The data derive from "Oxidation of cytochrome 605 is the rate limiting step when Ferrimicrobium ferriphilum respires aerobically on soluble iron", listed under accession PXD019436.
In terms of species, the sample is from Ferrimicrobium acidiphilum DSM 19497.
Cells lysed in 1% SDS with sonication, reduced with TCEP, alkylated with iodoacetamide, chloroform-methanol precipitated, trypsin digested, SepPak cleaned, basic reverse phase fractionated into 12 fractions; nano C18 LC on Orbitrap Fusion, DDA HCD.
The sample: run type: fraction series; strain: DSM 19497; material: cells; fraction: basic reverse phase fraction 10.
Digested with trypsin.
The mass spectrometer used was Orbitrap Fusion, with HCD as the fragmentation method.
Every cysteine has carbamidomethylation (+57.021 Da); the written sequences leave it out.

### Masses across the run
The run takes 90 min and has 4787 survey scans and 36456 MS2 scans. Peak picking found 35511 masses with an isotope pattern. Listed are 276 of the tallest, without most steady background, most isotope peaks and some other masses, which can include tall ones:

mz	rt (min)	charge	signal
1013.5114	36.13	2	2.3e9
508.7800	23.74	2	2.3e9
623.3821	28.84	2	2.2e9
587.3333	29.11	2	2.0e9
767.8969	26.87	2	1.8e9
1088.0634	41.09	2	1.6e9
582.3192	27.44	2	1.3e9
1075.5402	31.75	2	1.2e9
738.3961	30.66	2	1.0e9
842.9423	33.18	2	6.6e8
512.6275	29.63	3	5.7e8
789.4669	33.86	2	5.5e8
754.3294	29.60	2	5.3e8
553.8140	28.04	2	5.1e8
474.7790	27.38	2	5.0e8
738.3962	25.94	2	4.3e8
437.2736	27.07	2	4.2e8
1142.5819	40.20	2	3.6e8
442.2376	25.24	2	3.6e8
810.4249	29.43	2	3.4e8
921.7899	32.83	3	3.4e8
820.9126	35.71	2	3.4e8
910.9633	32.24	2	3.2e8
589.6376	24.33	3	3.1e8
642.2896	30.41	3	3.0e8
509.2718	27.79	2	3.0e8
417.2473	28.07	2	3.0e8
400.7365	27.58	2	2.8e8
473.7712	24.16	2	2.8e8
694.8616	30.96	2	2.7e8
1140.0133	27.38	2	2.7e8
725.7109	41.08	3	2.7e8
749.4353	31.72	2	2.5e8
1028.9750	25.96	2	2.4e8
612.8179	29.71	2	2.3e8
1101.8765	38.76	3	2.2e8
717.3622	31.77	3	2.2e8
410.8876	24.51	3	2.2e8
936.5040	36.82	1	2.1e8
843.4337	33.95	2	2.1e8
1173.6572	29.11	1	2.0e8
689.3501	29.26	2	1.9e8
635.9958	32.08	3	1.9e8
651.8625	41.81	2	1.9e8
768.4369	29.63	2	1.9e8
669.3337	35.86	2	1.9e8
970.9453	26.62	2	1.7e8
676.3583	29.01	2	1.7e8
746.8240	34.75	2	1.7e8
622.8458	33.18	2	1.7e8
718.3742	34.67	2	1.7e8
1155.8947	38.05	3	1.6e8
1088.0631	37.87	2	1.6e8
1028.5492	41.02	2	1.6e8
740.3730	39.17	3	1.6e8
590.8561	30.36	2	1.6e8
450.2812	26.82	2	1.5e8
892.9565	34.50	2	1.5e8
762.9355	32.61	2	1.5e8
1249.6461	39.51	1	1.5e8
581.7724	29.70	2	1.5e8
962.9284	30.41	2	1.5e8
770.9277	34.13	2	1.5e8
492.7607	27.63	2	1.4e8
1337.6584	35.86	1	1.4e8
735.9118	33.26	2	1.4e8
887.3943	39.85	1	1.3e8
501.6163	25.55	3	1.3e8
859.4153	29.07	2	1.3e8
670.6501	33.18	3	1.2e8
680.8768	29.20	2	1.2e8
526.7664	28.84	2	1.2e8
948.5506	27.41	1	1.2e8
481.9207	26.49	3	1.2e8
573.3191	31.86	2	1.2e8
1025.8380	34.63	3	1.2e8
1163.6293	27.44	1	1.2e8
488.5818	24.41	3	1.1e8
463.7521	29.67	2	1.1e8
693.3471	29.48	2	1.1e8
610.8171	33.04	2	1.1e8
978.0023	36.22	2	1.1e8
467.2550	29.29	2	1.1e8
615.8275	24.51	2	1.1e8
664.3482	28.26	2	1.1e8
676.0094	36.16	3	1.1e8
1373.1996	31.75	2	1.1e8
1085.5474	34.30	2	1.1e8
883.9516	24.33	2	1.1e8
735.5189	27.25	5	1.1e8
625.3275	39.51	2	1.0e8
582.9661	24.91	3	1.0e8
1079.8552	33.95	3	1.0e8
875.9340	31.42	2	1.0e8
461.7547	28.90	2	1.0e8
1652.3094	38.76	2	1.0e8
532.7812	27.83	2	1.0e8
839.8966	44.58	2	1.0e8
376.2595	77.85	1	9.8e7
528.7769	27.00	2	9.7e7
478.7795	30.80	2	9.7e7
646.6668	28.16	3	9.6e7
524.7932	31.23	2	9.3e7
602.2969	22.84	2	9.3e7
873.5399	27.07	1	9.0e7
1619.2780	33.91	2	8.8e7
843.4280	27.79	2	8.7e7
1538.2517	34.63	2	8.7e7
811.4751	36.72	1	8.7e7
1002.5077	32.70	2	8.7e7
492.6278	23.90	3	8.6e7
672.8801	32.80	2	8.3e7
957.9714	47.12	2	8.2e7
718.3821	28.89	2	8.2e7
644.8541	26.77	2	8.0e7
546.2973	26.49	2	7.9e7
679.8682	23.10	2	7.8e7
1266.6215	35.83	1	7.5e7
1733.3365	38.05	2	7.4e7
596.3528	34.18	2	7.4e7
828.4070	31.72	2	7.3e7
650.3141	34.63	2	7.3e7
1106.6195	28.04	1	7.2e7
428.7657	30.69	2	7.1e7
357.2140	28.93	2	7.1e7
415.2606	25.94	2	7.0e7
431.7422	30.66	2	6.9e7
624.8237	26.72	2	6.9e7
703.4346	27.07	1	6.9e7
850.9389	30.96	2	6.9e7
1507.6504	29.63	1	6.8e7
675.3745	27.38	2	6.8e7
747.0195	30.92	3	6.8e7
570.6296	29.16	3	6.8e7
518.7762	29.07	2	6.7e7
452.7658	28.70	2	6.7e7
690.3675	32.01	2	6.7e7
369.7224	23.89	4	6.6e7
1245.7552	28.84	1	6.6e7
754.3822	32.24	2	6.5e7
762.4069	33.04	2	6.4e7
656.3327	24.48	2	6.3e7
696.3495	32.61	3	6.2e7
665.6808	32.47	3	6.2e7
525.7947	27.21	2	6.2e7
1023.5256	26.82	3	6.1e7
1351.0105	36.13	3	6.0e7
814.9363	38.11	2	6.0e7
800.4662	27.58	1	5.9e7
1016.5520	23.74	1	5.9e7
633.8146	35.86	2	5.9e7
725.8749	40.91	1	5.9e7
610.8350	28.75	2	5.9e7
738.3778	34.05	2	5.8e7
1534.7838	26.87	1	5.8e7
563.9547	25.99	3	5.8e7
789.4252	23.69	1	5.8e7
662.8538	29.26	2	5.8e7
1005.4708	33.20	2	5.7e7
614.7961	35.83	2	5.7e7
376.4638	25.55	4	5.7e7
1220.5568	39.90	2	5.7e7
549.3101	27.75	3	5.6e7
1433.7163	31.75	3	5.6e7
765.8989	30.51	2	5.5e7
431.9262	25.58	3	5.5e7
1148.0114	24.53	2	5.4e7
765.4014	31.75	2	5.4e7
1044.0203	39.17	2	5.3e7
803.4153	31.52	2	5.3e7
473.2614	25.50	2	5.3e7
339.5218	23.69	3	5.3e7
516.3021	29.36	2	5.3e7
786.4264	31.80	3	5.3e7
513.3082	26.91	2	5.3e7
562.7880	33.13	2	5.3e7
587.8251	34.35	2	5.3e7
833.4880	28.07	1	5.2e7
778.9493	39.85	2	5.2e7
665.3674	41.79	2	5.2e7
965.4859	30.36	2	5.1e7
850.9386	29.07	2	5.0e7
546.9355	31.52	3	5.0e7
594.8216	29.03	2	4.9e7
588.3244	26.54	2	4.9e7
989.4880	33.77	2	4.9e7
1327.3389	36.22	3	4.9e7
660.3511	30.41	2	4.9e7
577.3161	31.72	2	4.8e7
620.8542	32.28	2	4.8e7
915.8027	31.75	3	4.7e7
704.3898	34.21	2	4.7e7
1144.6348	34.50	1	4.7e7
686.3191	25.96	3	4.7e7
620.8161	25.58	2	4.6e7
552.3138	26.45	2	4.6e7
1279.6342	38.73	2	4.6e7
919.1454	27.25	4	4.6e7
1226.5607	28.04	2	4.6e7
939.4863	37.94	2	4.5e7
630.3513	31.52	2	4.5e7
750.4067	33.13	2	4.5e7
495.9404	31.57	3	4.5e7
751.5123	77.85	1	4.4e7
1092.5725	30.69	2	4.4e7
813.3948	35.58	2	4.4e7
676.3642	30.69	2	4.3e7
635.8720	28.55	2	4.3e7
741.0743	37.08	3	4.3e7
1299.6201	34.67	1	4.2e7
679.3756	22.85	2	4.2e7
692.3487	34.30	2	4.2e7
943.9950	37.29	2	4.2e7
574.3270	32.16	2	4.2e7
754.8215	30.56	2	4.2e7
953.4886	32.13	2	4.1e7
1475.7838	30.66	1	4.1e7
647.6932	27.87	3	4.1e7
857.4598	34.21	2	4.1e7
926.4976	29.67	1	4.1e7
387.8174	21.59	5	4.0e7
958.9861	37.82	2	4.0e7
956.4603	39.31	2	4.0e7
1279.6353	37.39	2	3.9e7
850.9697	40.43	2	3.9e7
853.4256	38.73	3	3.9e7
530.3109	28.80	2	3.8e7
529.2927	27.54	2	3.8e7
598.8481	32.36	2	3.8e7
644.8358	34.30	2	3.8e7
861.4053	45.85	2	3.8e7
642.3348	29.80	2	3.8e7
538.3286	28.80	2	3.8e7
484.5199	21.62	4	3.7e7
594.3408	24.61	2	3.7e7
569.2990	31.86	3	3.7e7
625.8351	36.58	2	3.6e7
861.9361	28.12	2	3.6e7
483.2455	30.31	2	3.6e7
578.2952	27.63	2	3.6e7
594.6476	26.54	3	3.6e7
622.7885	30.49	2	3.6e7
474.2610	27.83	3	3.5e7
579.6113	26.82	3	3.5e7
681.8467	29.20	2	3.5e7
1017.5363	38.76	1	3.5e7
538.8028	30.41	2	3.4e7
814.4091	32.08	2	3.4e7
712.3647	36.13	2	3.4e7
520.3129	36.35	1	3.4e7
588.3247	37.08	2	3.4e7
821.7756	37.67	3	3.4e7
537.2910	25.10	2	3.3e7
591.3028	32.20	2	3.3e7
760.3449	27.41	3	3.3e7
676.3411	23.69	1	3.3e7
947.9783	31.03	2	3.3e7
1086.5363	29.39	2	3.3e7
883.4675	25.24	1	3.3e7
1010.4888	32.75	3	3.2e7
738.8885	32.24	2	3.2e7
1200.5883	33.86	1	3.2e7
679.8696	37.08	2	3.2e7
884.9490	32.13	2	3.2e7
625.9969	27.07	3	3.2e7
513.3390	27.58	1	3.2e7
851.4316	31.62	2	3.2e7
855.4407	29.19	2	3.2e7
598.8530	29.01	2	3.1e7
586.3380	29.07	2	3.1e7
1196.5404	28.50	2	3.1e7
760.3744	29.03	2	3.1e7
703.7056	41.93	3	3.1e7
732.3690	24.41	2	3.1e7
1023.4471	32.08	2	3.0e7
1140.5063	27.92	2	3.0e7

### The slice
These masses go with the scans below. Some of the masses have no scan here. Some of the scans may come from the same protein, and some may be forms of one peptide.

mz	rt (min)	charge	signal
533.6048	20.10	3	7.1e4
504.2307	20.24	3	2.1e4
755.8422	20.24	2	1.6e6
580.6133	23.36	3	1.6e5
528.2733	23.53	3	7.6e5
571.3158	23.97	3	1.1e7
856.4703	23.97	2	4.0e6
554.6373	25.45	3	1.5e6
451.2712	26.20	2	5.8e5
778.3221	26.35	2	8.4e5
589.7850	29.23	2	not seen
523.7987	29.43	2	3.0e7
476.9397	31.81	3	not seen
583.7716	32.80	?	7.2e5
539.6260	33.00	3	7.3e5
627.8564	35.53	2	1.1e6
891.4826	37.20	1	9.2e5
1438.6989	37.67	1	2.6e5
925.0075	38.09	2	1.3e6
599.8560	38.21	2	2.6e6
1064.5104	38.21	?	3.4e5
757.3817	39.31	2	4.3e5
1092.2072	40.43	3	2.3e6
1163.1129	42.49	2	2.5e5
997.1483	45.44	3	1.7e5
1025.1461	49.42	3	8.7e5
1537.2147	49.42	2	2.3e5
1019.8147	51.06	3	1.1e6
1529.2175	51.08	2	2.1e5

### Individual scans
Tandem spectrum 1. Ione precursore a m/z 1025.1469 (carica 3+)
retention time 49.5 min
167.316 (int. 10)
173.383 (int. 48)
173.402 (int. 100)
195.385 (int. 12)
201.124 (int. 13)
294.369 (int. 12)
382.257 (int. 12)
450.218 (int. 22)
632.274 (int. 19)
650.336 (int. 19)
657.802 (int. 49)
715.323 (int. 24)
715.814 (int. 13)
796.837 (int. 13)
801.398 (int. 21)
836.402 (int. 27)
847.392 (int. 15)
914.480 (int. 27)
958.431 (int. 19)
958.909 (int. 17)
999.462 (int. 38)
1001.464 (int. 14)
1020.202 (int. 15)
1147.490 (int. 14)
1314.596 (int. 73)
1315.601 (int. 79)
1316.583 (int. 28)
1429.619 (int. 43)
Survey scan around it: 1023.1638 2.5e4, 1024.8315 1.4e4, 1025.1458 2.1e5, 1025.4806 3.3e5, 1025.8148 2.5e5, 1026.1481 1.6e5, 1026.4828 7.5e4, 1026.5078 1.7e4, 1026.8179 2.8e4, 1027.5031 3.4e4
Peaks accounted for:
450.218,y4+
650.336,y6+ +TV
836.402,y8+ +GE
999.462,y9+ +Y
1314.596,y12+ +PAM(+15.99)
657.802,y12++
1429.619,y13+ +D
715.323,y13++
958.431,y19++
801.398,b8+
914.480,b9+ +L
201.124,a2+
1315.601,y12+ 13C
Possible sequences:
1) DLISSVDALMLTGGGDVDPAM(+15.99)YGETVSSEK [probable]

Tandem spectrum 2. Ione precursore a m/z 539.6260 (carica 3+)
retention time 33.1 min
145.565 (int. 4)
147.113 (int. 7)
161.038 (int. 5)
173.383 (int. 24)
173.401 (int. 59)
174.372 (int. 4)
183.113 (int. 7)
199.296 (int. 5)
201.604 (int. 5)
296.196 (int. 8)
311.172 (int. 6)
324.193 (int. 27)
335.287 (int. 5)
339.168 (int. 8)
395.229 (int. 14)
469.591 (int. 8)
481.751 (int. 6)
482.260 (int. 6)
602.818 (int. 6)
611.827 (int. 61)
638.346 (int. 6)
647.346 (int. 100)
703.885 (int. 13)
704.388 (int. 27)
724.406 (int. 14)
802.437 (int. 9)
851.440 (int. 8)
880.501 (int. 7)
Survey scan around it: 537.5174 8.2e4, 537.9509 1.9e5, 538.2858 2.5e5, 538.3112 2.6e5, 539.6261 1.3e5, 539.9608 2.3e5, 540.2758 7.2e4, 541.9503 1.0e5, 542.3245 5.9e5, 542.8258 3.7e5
Peaks accounted for:
147.113,y1+ +K
481.751,y8++
611.827,y10++ +FL
647.346,y11++ +A
703.885,y12++ +I
469.591,y12+++
324.193,b3+ +(-17.03)-QVI
395.229,b4+ +A
602.818,y10-H2O++
183.113,a2+
296.196,a3+
Possible sequences:
1) (-17.03)-QVIAFLRDEDATKK [probable]

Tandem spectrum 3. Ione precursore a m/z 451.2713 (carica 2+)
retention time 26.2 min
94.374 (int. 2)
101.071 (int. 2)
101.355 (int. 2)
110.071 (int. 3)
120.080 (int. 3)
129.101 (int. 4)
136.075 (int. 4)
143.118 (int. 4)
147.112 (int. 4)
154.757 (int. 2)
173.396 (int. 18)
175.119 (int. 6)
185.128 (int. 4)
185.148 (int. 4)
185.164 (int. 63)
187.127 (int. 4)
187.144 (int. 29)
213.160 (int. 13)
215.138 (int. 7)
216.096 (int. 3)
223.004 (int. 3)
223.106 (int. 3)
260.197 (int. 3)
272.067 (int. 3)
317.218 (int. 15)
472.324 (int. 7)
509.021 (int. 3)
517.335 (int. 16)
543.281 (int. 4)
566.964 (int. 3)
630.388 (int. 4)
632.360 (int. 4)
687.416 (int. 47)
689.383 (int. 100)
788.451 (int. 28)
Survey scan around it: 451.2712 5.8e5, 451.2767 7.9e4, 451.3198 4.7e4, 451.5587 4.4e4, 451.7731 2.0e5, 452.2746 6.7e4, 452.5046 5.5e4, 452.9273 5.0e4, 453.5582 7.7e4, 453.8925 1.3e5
Peaks accounted for:
147.112,y1+ +K
260.197,y2+ +L
317.218,y3+ +G
517.335,y5+ +SI
632.360,y6+ +D
689.383,y7+ +G
788.451,y8+ +V
213.160,b2+ +LV
129.101,y1-H2O+
185.164,a2+
Possible sequences:
1) LVGDSIGLK [confident]

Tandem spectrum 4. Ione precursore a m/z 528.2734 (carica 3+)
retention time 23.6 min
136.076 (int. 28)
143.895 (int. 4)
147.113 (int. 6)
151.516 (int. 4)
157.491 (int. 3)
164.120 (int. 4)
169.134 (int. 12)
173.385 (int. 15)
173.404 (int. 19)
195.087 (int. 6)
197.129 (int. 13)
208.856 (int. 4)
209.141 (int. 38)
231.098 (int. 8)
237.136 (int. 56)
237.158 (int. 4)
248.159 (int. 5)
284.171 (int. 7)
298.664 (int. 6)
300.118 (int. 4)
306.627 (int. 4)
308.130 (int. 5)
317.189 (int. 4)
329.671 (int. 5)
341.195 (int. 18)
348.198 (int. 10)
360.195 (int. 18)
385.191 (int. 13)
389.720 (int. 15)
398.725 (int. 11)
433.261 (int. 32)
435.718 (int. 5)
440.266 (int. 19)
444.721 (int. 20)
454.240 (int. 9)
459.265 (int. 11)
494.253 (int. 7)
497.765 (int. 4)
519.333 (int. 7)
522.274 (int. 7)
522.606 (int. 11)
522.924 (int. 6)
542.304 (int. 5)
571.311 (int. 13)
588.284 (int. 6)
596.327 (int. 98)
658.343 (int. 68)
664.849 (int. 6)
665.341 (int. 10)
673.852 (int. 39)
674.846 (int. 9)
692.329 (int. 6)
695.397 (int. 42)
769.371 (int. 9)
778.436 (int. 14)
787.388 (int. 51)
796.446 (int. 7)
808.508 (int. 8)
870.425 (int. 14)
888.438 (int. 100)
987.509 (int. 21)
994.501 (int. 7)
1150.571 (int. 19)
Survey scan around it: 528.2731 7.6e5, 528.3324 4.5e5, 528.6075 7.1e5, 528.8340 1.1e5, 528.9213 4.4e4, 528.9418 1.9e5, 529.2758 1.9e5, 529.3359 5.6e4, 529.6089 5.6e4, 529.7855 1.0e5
Peaks accounted for:
147.113,y1+ +K
284.171,y2+ +H
341.195,y3+ +G
440.266,y4+ +V
571.311,y5+ +M
658.343,y6+ +S
329.671,y6++
787.388,y7+ +E
888.438,y8+ +T
444.721,y8++
987.509,y9+ +V
494.253,y9++
1150.571,y10+ +Y
673.852,y12++ +PV
237.136,b2+ +HV
433.261,b4+ +PV
596.327,b5+ +Y
298.664,b5++
695.397,b6+ +V
348.198,b6++
796.446,b7+ +T
398.725,b7++
769.371,y7-H2O+
385.191,y7-H2O++
870.425,y8-H2O+
435.718,y8-H2O++
664.849,y12-H2O++
665.341,y12-NH3++
778.436,b7-H2O+
389.720,b7-H2O++
454.240,b8-H2O++
994.501,b9-H2O+
497.765,b9-H2O++
209.141,a2+
522.274,precursor-H2O+++
522.606,precursor-NH3+++
169.134,int VP-CO
197.129,int VP
231.098,int TE
360.195,int PVY
459.265,int VPVY
136.076,immonium Y
Possible sequences:
1) HVPVYVTESMVGHK [confident]

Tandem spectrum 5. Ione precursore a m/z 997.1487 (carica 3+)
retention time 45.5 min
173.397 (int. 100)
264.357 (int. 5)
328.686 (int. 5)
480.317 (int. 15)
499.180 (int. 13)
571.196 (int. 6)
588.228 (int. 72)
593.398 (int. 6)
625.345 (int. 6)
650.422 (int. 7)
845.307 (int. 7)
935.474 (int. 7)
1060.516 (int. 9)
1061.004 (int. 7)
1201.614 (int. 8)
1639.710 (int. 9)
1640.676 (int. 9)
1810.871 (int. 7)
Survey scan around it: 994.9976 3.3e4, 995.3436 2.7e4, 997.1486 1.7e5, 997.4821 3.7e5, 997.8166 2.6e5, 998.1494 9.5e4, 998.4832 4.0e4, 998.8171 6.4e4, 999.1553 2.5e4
Peaks accounted for:
588.228,y6+
480.317,b5+
593.398,b6+ +I
1201.614,b22++
571.196,y6-NH3+
499.180,int PGNDD
Possible sequences:
1) LGIPVIAVVDTNCDPELVDHIMPGNDDA [possible]

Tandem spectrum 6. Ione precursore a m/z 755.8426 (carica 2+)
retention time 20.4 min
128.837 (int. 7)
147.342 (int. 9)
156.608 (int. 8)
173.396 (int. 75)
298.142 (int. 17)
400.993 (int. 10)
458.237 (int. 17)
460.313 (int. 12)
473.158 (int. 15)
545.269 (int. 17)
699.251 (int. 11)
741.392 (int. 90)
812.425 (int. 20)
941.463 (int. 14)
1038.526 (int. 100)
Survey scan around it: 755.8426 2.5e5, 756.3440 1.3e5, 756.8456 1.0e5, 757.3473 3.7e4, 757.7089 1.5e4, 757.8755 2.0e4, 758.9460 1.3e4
Peaks accounted for:
458.237,y4+
545.269,y5+ +S
741.392,y7+ +PV
812.425,y8+ +A
941.463,y9+ +E
1038.526,y10+ +P
473.158,b5+
699.251,b7+ +PE
298.142,int PEA
Possible sequences:
1) GADNDPEAPVSPGER [probable]

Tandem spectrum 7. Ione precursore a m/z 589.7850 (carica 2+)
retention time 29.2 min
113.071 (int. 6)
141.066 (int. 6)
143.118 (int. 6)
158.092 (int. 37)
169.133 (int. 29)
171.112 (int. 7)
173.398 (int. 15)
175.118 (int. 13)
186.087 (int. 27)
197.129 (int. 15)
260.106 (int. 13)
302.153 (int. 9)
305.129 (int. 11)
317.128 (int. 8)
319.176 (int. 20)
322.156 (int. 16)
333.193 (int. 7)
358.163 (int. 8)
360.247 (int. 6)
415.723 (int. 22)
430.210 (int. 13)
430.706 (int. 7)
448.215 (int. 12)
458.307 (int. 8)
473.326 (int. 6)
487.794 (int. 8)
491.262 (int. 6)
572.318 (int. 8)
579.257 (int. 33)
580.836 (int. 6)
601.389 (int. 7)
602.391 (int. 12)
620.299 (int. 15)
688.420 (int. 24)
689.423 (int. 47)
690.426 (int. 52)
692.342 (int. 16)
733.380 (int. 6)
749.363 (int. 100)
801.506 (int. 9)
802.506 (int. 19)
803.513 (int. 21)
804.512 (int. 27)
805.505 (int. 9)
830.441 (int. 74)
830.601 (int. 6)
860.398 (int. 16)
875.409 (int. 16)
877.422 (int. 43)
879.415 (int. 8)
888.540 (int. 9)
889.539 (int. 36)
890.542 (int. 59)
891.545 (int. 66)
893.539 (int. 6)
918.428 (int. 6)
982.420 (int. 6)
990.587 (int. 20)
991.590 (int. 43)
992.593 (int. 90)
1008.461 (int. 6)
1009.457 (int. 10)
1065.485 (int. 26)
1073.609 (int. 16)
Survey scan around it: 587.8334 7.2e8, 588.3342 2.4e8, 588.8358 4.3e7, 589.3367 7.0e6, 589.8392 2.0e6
Peaks accounted for:
175.118,y1+ +R
319.176,y3+ +GS
448.215,y4+ +E
579.257,y5+ +M
692.342,y6+ +L
749.363,y7+ +G
877.422,y8+ +Q
1008.461,y9+ +M
1065.485,y10+ +G
171.112,b2+ +LG
302.153,b3+ +M
430.210,b4+ +Q
860.398,b8+
158.092,y1-NH3+
430.706,y8-NH3++
143.118,a2+
317.128,int GMQ
Possible sequences:
1) LGMQGLMEGSR [confident]

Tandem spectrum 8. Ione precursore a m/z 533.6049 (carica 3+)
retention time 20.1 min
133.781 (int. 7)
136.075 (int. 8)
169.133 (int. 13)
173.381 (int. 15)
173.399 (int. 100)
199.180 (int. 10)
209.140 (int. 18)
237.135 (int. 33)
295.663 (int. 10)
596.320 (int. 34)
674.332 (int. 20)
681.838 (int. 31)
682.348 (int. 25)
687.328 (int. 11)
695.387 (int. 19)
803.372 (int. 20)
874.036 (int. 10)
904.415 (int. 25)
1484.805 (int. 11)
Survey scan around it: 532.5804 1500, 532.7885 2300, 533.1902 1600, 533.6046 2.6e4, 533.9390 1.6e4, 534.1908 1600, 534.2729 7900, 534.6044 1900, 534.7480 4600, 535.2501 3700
Relative to scan 4, this peptide measures about 15.99 Da heavier. Recurring here: that scan's b2+, b5+ and b6+. Moved by the same mass, divided by the ion's charge: scan 4's y6+ to 674.332, y7+ to 803.372, y8+ to 904.415, y12++ to 681.838.
Peaks accounted for:
674.332,y6+
803.372,y7+ +E
904.415,y8+ +T
681.838,y12++
237.135,b2+ +HV
596.320,b5+ +PVY
695.387,b6+ +V
209.140,a2+
136.075,immonium Y
Possible sequences:
1) HVPVYVTESM(+15.99)VGHK [probable]

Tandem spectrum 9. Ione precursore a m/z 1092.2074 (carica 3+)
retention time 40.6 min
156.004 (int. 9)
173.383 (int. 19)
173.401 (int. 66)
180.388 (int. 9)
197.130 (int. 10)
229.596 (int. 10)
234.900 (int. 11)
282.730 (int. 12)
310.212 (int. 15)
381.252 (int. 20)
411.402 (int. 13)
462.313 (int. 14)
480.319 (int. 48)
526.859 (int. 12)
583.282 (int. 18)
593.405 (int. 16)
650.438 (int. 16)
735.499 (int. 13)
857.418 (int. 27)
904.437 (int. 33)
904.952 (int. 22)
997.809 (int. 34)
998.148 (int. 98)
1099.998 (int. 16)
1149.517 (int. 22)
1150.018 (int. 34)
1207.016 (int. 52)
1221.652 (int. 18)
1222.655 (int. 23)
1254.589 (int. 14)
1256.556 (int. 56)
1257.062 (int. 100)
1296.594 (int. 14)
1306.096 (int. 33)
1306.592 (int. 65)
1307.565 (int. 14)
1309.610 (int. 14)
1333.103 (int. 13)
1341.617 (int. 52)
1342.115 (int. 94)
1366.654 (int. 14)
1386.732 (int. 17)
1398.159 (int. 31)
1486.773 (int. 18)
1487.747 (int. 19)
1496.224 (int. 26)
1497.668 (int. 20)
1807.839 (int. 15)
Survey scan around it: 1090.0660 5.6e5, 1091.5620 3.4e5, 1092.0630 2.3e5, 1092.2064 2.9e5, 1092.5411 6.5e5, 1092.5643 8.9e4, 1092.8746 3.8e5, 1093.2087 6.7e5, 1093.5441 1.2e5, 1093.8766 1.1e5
Peaks accounted for:
857.418,y8+
1254.589,y11+ +HIM(+15.99)
904.437,y16++
1149.517,y20++
1207.016,y21++ +D
1256.556,y22++ +V
1306.096,y23++ +V
1341.617,y24++ +A
1398.159,y25++ +I
1496.224,y27++ +PV
997.809,y27+++
381.252,b4+
480.319,b5+ +V
593.405,b6+ +I
1309.610,y24-CH4SO++
1333.103,y24-NH3++
462.313,b5-H2O+
310.212,int IPV
998.148,y27+++ 13C
1150.018,y20++ 13C
1257.062,y22++ 13C
1306.592,y23++ 13C
1342.115,y24++ 13C
Possible sequences:
1) LGIPVIAVVDTNCDPELVDHIM(+15.99)PGNDDAIR [probable]

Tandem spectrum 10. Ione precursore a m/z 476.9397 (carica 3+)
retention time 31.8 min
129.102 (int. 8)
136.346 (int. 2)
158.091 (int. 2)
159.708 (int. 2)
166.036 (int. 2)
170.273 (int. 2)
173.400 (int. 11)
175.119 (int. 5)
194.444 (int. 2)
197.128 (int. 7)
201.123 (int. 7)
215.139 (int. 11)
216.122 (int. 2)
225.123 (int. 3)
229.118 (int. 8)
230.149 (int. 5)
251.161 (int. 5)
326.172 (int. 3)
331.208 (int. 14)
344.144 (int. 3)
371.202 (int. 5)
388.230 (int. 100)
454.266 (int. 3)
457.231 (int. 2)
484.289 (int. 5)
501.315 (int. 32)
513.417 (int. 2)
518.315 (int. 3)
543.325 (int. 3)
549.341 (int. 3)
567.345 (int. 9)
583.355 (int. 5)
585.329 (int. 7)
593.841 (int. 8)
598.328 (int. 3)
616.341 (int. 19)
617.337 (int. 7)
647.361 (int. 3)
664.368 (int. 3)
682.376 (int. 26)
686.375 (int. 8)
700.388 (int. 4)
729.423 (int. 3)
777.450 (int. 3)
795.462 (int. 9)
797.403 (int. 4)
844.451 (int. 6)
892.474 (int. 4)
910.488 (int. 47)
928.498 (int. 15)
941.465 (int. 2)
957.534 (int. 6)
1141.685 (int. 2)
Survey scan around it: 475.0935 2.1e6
Peaks accounted for:
175.119,y1+ +R
331.208,y3+ +GV
388.230,y4+ +G
501.315,y5+ +L
251.161,y5++
616.341,y6+ +N(+0.98)
729.423,y7+ +L
844.451,y8+ +D
957.534,y9+ +L
593.841,y11++ +TK
700.388,b6+
928.498,b8+ +LN(+0.98)
158.091,y1-NH3+
371.202,y4-NH3+
484.289,y5-NH3+
585.329,y11-NH3++
225.123,b2-H2O+
326.172,b3-H2O+
454.266,b4-H2O+
567.345,b5-H2O+
682.376,b6-H2O+
795.462,b7-H2O+
910.488,b8-H2O+
215.139,a2+
201.123,int LD-CO
229.118,int LD
230.149,int TK
344.144,int DLN(+0.98)
457.231,int LDLN(+0.98)
Possible sequences:
1) ELTKLDLN(+0.98)LGGVR [confident]

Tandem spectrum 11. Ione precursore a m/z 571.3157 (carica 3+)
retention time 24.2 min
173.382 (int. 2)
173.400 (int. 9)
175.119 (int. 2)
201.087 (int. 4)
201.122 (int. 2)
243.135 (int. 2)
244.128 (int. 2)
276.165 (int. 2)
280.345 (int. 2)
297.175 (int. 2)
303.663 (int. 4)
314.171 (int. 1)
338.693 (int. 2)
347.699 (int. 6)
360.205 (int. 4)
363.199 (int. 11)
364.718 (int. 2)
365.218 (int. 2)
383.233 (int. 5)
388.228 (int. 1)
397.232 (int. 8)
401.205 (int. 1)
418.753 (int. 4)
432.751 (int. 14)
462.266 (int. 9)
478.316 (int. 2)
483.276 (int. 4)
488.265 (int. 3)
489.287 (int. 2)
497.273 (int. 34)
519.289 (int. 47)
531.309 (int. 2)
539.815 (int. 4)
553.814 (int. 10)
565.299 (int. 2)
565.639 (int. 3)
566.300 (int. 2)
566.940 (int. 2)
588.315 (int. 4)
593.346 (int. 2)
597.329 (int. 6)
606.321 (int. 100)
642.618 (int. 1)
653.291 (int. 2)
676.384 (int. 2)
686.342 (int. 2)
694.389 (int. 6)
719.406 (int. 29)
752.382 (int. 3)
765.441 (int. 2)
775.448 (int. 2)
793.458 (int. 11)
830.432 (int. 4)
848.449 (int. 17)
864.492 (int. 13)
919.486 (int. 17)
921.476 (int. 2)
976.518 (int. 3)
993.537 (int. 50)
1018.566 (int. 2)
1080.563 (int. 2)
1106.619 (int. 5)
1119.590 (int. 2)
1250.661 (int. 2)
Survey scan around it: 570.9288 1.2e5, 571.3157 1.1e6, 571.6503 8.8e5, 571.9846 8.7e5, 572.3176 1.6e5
Peaks accounted for:
175.119,y1+ +R
276.165,y2+ +T
363.199,y3+ +S
462.266,y4+ +V
519.289,y5+ +G
606.321,y6+ +S
303.663,y6++
719.406,y7+ +I
360.205,y7++
848.449,y8+ +E
919.486,y9+ +A
1018.566,y10+ +V
1119.590,y11+ +T
686.342,y13++ +HD
478.316,b4+
593.346,b5+ +D
297.175,b5++
694.389,b6+ +T
347.699,b6++
793.458,b7+ +V
397.232,b7++
864.492,b8+ +A
432.751,b8++
993.537,b9+ +E
497.273,b9++
1106.619,b10+ +I
553.814,b10++
597.329,b11++ +S
1250.661,b12+ +G
588.315,y6-H2O+
830.432,y8-H2O+
676.384,b6-H2O+
338.693,b6-H2O++
775.448,b7-H2O+
388.228,b7-H2O++
976.518,b9-NH3+
488.265,b9-H2O++
565.639,precursor-NH3+++
201.087,int AE
201.122,int TV
243.135,int EI
244.128,int SGV
314.171,int AEI
401.205,int TVAE
Possible sequences:
1) KVIHDTVAEISGVSTR [confident]

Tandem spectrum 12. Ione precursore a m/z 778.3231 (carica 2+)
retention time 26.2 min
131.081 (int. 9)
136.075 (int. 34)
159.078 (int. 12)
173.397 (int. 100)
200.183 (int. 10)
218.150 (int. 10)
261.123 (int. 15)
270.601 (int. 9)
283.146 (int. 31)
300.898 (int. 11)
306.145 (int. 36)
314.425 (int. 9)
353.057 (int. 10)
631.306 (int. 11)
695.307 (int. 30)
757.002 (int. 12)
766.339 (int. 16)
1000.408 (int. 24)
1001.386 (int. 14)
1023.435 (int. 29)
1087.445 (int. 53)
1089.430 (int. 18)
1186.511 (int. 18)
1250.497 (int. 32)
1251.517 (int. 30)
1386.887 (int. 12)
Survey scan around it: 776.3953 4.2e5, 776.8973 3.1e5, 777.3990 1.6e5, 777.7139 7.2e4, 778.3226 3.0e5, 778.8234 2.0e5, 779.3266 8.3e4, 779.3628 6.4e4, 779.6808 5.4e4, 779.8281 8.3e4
Peaks accounted for: -
Possible sequences: no confident match

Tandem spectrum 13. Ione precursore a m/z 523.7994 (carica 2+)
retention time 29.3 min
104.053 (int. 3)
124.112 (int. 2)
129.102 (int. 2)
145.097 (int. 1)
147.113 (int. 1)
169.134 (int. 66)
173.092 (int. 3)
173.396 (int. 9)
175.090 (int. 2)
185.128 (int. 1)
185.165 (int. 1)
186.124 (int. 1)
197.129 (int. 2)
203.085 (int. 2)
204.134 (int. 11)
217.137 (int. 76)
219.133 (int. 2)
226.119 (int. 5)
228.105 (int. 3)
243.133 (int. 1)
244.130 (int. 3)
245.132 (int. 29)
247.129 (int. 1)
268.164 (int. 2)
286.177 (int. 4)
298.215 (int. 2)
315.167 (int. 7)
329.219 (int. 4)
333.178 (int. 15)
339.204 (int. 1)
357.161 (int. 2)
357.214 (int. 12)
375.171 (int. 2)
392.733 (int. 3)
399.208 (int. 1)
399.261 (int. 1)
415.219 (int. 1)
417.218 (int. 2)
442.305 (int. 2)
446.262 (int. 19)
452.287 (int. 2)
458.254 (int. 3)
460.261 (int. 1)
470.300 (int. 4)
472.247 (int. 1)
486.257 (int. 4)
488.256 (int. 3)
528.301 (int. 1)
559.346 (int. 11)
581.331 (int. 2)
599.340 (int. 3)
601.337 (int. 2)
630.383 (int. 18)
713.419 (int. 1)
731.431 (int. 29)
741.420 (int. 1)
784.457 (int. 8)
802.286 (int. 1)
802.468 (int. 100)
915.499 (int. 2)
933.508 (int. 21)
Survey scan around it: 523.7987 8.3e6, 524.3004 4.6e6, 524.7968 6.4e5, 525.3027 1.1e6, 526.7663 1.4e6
Peaks accounted for:
147.113,y1+ +K
204.134,y2+ +G
333.178,y3+ +E
446.262,y4+ +I
559.346,y5+ +I
630.383,y6+ +A
731.431,y7+ +T
802.468,y8+ +A
933.508,y9+ +M
245.132,b2+ +LM
417.218,b4+ +AT
488.256,b5+ +A
601.337,b6+ +I
129.102,y1-H2O+
186.124,y2-H2O+
315.167,y3-H2O+
713.419,y7-H2O+
357.214,y7-H2O++
784.457,y8-H2O+
392.733,y8-H2O++
915.499,y9-H2O+
458.254,y9-H2O++
399.208,b4-H2O+
217.137,a2+
460.261,a5+
145.097,int AT-CO
173.092,int AT
175.090,int MA-CO
185.128,int AI
203.085,int MA
226.119,int ATA-H2O
243.133,int IE
244.130,int ATA
268.164,int TAI-H2O
286.177,int TAI
298.215,int AII
375.171,int MATA
399.261,int TAII
104.053,immonium M
Possible sequences:
1) LMATAIIEGK [confident]

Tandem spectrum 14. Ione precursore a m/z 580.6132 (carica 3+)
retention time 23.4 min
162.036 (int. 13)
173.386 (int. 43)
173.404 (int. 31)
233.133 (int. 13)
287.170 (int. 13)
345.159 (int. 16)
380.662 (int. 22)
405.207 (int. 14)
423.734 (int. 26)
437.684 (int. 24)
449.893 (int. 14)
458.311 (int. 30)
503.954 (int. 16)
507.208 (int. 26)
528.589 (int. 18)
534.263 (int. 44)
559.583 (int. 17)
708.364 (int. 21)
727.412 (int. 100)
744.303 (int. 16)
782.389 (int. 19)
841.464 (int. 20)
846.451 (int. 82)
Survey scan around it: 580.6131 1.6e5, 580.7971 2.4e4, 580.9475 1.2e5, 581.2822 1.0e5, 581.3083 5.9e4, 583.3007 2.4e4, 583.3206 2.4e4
Peaks accounted for: -
Possible sequences: unassigned

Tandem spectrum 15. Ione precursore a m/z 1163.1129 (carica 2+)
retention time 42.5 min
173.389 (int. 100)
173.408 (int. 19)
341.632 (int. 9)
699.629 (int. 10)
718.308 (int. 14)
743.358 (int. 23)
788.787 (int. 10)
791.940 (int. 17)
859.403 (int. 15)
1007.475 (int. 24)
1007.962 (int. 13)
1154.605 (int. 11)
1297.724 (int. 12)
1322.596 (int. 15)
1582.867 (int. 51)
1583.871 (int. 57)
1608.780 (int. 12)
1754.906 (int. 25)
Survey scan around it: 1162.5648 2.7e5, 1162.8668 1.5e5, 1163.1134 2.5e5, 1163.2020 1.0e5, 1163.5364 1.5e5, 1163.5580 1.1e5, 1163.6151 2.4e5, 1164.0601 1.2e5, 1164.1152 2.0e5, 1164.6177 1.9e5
Peaks accounted for:
1297.724,y13+
1582.867,y16+ +PST
791.940,y16++
1754.906,y18+ +GD
743.358,b8+
1154.605,precursor-NH3++
1583.871,y16+ 13C
Possible sequences:
1) ISGEALGDPSTGPLDAAVLTQ(+0.98)LAK [possible]

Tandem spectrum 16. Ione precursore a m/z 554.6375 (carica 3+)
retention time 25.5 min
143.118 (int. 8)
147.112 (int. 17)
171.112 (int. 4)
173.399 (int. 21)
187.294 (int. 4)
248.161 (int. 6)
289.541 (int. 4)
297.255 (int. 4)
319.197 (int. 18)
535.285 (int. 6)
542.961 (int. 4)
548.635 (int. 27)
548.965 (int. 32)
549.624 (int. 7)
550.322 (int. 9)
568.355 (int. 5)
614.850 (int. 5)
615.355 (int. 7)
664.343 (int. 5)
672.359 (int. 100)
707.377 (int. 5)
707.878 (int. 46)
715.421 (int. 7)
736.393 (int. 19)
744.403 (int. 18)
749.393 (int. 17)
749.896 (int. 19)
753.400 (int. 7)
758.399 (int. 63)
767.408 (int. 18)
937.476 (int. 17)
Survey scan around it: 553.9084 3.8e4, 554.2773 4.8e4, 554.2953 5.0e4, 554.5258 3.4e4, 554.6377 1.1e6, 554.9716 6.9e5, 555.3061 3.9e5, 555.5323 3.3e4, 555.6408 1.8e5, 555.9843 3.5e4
Peaks accounted for:
147.112,y1+ +K
248.161,y2+ +T
319.197,y3+ +A
753.400,y13++
568.355,b5+
715.421,b6+ +F
550.322,b9++ +LRD
614.850,b10++ +E
672.359,b11++ +D
707.878,b12++ +A
758.399,b13++ +T
744.403,y13-H2O++
749.393,b13-H2O++
749.896,b13-NH3++
548.635,precursor-H2O+++
548.965,precursor-NH3+++
615.355,b10++ 13C
Possible sequences:
1) RQVIAFLRDEDATK [confident]

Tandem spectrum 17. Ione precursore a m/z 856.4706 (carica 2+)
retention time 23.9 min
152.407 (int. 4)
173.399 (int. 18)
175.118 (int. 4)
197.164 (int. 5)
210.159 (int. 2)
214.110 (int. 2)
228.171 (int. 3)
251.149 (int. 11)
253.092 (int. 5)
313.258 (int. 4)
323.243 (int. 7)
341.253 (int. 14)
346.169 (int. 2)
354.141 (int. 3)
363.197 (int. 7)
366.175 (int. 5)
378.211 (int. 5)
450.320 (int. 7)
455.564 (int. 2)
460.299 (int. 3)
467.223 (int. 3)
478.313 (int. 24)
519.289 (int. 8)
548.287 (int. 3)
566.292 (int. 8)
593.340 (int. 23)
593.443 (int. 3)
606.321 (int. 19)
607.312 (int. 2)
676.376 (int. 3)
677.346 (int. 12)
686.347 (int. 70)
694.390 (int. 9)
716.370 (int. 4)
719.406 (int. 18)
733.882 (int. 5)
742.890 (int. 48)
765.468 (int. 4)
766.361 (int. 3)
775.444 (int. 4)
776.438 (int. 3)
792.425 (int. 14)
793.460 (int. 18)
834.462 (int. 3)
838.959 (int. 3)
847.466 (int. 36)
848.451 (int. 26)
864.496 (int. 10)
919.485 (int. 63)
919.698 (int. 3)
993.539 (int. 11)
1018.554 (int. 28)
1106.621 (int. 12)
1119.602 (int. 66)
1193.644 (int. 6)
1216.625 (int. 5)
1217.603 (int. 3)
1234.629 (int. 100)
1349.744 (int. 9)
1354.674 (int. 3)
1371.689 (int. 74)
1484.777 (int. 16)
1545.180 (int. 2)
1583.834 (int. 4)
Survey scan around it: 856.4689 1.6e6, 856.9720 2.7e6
The same neutral mass as scan 11, in a different charge state and at about the same time. Recurring here: that scan's y5+, y6+, y7+, y8+, y9+, y10+, y11+ and y13++.
Peaks accounted for:
175.118,y1+ +R
363.197,y3+ +ST
519.289,y5+ +GV
606.321,y6+ +S
719.406,y7+ +I
848.451,y8+ +E
919.485,y9+ +A
1018.554,y10+ +V
1119.602,y11+ +T
1234.629,y12+ +D
1371.689,y13+ +H
686.347,y13++
1484.777,y14+ +I
742.890,y14++
1583.834,y15+ +V
792.425,y15++
228.171,b2+ +KV
341.253,b3+ +I
478.313,b4+ +H
593.340,b5+ +D
694.390,b6+ +T
793.460,b7+ +V
864.496,b8+ +A
993.539,b9+ +E
1106.621,b10+ +I
1193.644,b11+ +S
1349.744,b13+ +GV
346.169,y3-NH3+
1216.625,y12-H2O+
1217.603,y12-NH3+
1354.674,y13-NH3+
677.346,y13-H2O++
733.882,y14-H2O++
210.159,b2-H2O+
323.243,b3-H2O+
460.299,b4-H2O+
676.376,b6-H2O+
775.444,b7-H2O+
776.438,b7-NH3+
313.258,a3+
450.320,a4+
765.468,a7+
847.466,precursor-H2O++
251.149,int IH
253.092,int HD
354.141,int HDT
366.175,int IHD
467.223,int IHDT
Possible sequences:
1) KVIHDTVAEISGVSTR [confident]

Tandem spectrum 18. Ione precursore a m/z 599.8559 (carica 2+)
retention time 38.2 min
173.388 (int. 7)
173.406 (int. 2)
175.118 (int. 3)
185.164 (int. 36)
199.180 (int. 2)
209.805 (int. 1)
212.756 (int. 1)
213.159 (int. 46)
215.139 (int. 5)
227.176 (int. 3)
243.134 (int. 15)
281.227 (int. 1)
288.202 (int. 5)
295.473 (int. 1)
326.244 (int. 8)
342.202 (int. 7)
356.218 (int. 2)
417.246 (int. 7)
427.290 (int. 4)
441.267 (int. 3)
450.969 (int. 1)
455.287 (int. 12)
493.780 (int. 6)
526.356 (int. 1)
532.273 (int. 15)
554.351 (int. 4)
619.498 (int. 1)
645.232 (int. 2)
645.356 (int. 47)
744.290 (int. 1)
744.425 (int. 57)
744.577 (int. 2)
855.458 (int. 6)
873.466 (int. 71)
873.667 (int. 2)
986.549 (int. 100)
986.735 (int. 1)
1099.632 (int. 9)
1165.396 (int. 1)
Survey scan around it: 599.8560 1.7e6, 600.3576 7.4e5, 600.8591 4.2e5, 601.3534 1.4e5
Peaks accounted for:
175.118,y1+ +R
288.202,y2+ +I
417.246,y3+ +E
532.273,y4+ +D
645.356,y5+ +I
744.425,y6+ +V
873.466,y7+ +E
986.549,y8+ +L
493.780,y8++
1099.632,y9+ +L
213.159,b2+ +VL
326.244,b3+ +L
455.287,b4+ +E
554.351,b5+ +V
855.458,y7-H2O+
185.164,a2+
427.290,a4+
526.356,a5+
199.180,int LL-CO
215.139,int LE-CO
227.176,int LL
243.134,int LE
342.202,int LEV
356.218,int LLE
Possible sequences:
1) VLLEVIDEIR [confident]

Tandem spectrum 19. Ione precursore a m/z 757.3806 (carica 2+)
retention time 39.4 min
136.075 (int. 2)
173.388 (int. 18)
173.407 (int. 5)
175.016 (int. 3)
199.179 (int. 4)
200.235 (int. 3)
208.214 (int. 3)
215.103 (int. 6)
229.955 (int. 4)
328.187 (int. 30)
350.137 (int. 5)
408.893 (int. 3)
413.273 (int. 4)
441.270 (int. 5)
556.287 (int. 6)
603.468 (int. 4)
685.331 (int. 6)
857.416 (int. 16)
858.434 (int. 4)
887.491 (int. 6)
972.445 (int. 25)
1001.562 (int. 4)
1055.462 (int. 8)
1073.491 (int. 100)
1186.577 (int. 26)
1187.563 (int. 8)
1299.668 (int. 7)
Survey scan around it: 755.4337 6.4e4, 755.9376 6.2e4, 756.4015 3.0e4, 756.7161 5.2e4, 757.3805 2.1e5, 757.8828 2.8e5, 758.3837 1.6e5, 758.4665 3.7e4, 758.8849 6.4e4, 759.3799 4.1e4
Peaks accounted for:
556.287,y4+
685.331,y5+ +E
857.416,y7+ +TA
972.445,y8+ +D
1073.491,y9+ +T
1186.577,y10+ +I
1299.668,y11+ +L
215.103,b2+ +VD
328.187,b3+ +L
441.270,b4+ +I
413.273,a4+
136.075,immonium Y
Possible sequences:
1) VDLITDTAEAFYR [confident]

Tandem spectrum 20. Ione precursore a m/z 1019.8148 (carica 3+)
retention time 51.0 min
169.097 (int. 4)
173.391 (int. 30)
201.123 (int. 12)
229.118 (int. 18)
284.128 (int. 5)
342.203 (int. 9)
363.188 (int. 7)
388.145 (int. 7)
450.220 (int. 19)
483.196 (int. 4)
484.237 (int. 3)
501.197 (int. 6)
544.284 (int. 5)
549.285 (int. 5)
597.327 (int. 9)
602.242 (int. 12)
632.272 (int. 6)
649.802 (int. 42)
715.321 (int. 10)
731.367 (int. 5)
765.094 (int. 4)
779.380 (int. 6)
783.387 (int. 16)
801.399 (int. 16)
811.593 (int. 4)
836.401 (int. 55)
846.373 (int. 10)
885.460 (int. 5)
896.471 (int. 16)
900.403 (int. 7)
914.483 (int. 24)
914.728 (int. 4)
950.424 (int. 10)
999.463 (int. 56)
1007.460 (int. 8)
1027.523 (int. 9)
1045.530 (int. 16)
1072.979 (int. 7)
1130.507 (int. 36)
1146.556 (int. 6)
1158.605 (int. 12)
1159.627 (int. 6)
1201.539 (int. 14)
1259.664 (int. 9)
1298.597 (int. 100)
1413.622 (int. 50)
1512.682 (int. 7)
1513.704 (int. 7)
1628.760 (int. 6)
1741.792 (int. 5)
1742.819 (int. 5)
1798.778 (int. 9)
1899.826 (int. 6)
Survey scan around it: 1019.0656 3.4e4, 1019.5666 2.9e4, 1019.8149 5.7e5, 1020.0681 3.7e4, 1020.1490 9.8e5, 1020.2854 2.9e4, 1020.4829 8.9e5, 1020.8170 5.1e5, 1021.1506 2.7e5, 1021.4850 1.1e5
Against scan 1, the neutral mass is about 16.00 Da lighter. Recurring here: that scan's b8+, b9+, y4+, y8+ and y9+. Moved by the same mass, divided by the ion's charge: that scan's y12+ to 1298.597, y12++ to 649.802, y13+ to 1413.622, y19++ to 950.424.
Peaks accounted for:
363.188,y3+ +SEK
450.220,y4+ +S
549.285,y5+ +V
779.380,y7+ +ET
836.401,y8+ +G
999.463,y9+ +Y
1130.507,y10+ +M
1201.539,y11+ +A
1298.597,y12+ +P
649.802,y12++
1413.622,y13+ +D
1512.682,y14+ +V
1798.778,y18+
1899.826,y19+ +T
950.424,y19++
229.118,b2+ +DL
342.203,b3+ +I
801.399,b8+
914.483,b9+ +L
1045.530,b10+ +M
1158.605,b11+ +L
1259.664,b12+ +T
597.327,b6-H2O+
783.387,b8-H2O+
896.471,b9-H2O+
1027.523,b10-H2O+
201.123,a2+
169.097,int PA
Possible sequences:
1) DLISSVDALMLTGGGDVDPAMYGETVSSEK [confident]

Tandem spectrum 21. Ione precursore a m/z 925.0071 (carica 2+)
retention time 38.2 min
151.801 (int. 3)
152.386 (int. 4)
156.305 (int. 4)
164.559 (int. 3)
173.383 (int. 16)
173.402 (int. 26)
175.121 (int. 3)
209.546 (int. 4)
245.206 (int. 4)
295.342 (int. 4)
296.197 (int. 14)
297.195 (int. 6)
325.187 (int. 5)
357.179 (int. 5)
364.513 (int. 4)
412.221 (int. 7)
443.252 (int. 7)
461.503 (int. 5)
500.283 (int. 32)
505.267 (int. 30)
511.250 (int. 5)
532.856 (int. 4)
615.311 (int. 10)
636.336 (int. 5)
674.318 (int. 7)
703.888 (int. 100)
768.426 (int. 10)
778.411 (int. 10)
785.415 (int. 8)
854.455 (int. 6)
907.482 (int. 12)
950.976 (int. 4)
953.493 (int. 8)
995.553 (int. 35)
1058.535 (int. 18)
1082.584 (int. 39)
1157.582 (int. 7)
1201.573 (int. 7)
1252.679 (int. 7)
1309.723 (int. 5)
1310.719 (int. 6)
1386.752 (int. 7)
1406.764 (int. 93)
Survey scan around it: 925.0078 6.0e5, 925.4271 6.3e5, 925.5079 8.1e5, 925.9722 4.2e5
Peaks accounted for:
175.121,y1+ +R
500.283,y4+ +PEV
615.311,y5+ +D
785.415,y7+ +AV
995.553,y9+ +PL
1082.584,y10+ +S
1252.679,y12+ +GI
1309.723,y13+ +G
1406.764,y14+ +P
703.888,y14++
443.252,b4+
854.455,b9+
296.197,b3-H2O+
636.336,b7-H2O+
325.187,int PGGI
412.221,int PGGIS
1310.719,y13+ 13C
Possible sequences:
1) LSLEPGGISPLAVDPEVR [confident]

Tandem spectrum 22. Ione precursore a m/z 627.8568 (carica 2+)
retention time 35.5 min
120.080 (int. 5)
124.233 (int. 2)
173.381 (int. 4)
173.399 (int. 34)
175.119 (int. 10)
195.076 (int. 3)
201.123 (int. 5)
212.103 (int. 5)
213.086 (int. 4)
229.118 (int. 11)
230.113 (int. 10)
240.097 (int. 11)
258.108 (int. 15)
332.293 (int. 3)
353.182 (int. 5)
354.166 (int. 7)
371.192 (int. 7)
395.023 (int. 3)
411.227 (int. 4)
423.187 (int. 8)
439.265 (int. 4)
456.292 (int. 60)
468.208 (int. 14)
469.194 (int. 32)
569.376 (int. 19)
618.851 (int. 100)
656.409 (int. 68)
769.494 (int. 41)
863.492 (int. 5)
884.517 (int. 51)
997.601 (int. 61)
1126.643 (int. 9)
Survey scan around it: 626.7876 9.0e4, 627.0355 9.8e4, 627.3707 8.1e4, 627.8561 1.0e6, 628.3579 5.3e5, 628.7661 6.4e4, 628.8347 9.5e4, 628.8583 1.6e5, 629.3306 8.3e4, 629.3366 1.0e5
Peaks accounted for:
175.119,y1+ +R
456.292,y4+ +PAI
569.376,y5+ +I
656.409,y6+ +S
769.494,y7+ +L
884.517,y8+ +D
997.601,y9+ +L
1126.643,y10+ +E
258.108,b2+ +QE
371.192,b3+ +L
439.265,y4-NH3+
240.097,b2-H2O+
353.182,b3-H2O+
354.166,b3-NH3+
468.208,b4-H2O+
469.194,b4-NH3+
230.113,a2+
618.851,precursor-H2O++
201.123,int LS
229.118,int LD
Possible sequences:
1) QELDLSIPAIR [confident]

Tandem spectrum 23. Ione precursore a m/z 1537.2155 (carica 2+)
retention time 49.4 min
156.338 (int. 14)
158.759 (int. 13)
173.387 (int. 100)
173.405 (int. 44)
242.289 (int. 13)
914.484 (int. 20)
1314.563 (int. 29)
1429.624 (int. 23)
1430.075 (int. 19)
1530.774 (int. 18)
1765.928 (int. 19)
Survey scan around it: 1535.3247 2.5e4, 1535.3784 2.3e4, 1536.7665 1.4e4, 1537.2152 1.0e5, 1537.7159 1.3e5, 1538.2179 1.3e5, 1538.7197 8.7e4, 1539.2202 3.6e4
Against scan 20, the neutral mass is about 15.99 Da heavier. Shared peaks include scan 20's b9+. Moved by the same mass: scan 20's y12+ to 1314.563, y13+ to 1429.624.
Peaks accounted for:
1314.563,y12+
1429.624,y13+ +D
914.484,b9+
Possible sequences:
1) DLISSVDALMLTGGGDVDPAM(+15.99)YGETVSSEK [possible]

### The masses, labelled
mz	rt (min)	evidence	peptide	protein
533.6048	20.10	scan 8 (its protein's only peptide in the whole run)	HVPVYVTESM(+15.99)VGHK	rpsS (rests on one peptide)
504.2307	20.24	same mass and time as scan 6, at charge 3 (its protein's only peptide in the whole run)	GADNDPEAPVSPGER	nqo9 (rests on one peptide)
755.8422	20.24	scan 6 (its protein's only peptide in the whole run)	GADNDPEAPVSPGER	nqo9 (rests on one peptide)
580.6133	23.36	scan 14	unlabelled	-
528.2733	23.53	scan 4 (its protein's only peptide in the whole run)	HVPVYVTESMVGHK	rpsS (rests on one peptide)
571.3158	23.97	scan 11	KVIHDTVAEISGVSTR	khpB
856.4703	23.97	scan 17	KVIHDTVAEISGVSTR	khpB
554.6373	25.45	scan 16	RQVIAFLRDEDATK	rplQ
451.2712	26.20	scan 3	LVGDSIGLK	YbaK / prolyl-tRNA synthetases associated domain protein (A0A0D8FXB9)
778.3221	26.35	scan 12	unlabelled	-
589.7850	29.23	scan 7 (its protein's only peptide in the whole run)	LGMQGLMEGSR	pyrF (rests on one peptide)
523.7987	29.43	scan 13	LMATAIIEGK	rpsB
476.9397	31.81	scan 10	ELTKLDLN(+0.98)LGGVR	rpsB
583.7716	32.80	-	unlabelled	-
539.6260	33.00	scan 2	(-17.03)-QVIAFLRDEDATKK	rplQ
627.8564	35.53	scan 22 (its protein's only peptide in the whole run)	QELDLSIPAIR	cpdA (rests on one peptide)
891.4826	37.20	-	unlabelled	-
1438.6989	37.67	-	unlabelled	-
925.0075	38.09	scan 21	LSLEPGGISPLAVDPEVR	YbaK / prolyl-tRNA synthetases associated domain protein (A0A0D8FXB9)
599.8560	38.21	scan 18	VLLEVIDEIR	suhB2
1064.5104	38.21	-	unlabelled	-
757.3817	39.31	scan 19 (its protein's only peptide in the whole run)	VDLITDTAEAFYR	N-acetyltransferase domain-containing protein (A0A0D8FYK5) (rests on one peptide)
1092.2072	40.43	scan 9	LGIPVIAVVDTNCDPELVDHIM(+15.99)PGNDDAIR	rpsB
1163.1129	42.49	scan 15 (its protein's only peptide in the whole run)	ISGEALGDPSTGPLDAAVLTQ(+0.98)LAK (only a guess)	pyrH, if the peptide is right (rests on one peptide)
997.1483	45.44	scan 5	LGIPVIAVVDTNCDPELVDHIMPGNDDA (uncertain)	rpsB, if the peptide is right
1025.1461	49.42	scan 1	DLISSVDALMLTGGGDVDPAM(+15.99)YGETVSSEK	Putative glutamine amidotransferasec (A0A0D8FS27)
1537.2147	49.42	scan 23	DLISSVDALMLTGGGDVDPAM(+15.99)YGETVSSEK (uncertain)	Putative glutamine amidotransferasec (A0A0D8FS27), if the peptide is right
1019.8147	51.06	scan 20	DLISSVDALMLTGGGDVDPAMYGETVSSEK	Putative glutamine amidotransferasec (A0A0D8FS27)
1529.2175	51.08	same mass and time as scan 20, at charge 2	DLISSVDALMLTGGGDVDPAMYGETVSSEK	Putative glutamine amidotransferasec (A0A0D8FS27)

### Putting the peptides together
- Scans 2 and 16: 2 peptides of Large ribosomal subunit protein bL17 (rplQ, A0A0D8FXQ4). These scans cover residues 66-80 of its 118 residues.
- Scans 3 and 21: 2 peptides of YbaK / prolyl-tRNA synthetases associated domain protein (FEAC_05350, A0A0D8FXB9). These scans cover residues 75-83 and 96-113 of its 160 residues.
- Scans 9, 10 and 13: 3 peptides of Small ribosomal subunit protein uS2 (rpsB, A0A0D8FWS9). These scans cover residues 143-155, 182-211 and 219-228 of its 245 residues. Scan 5 may belong here too.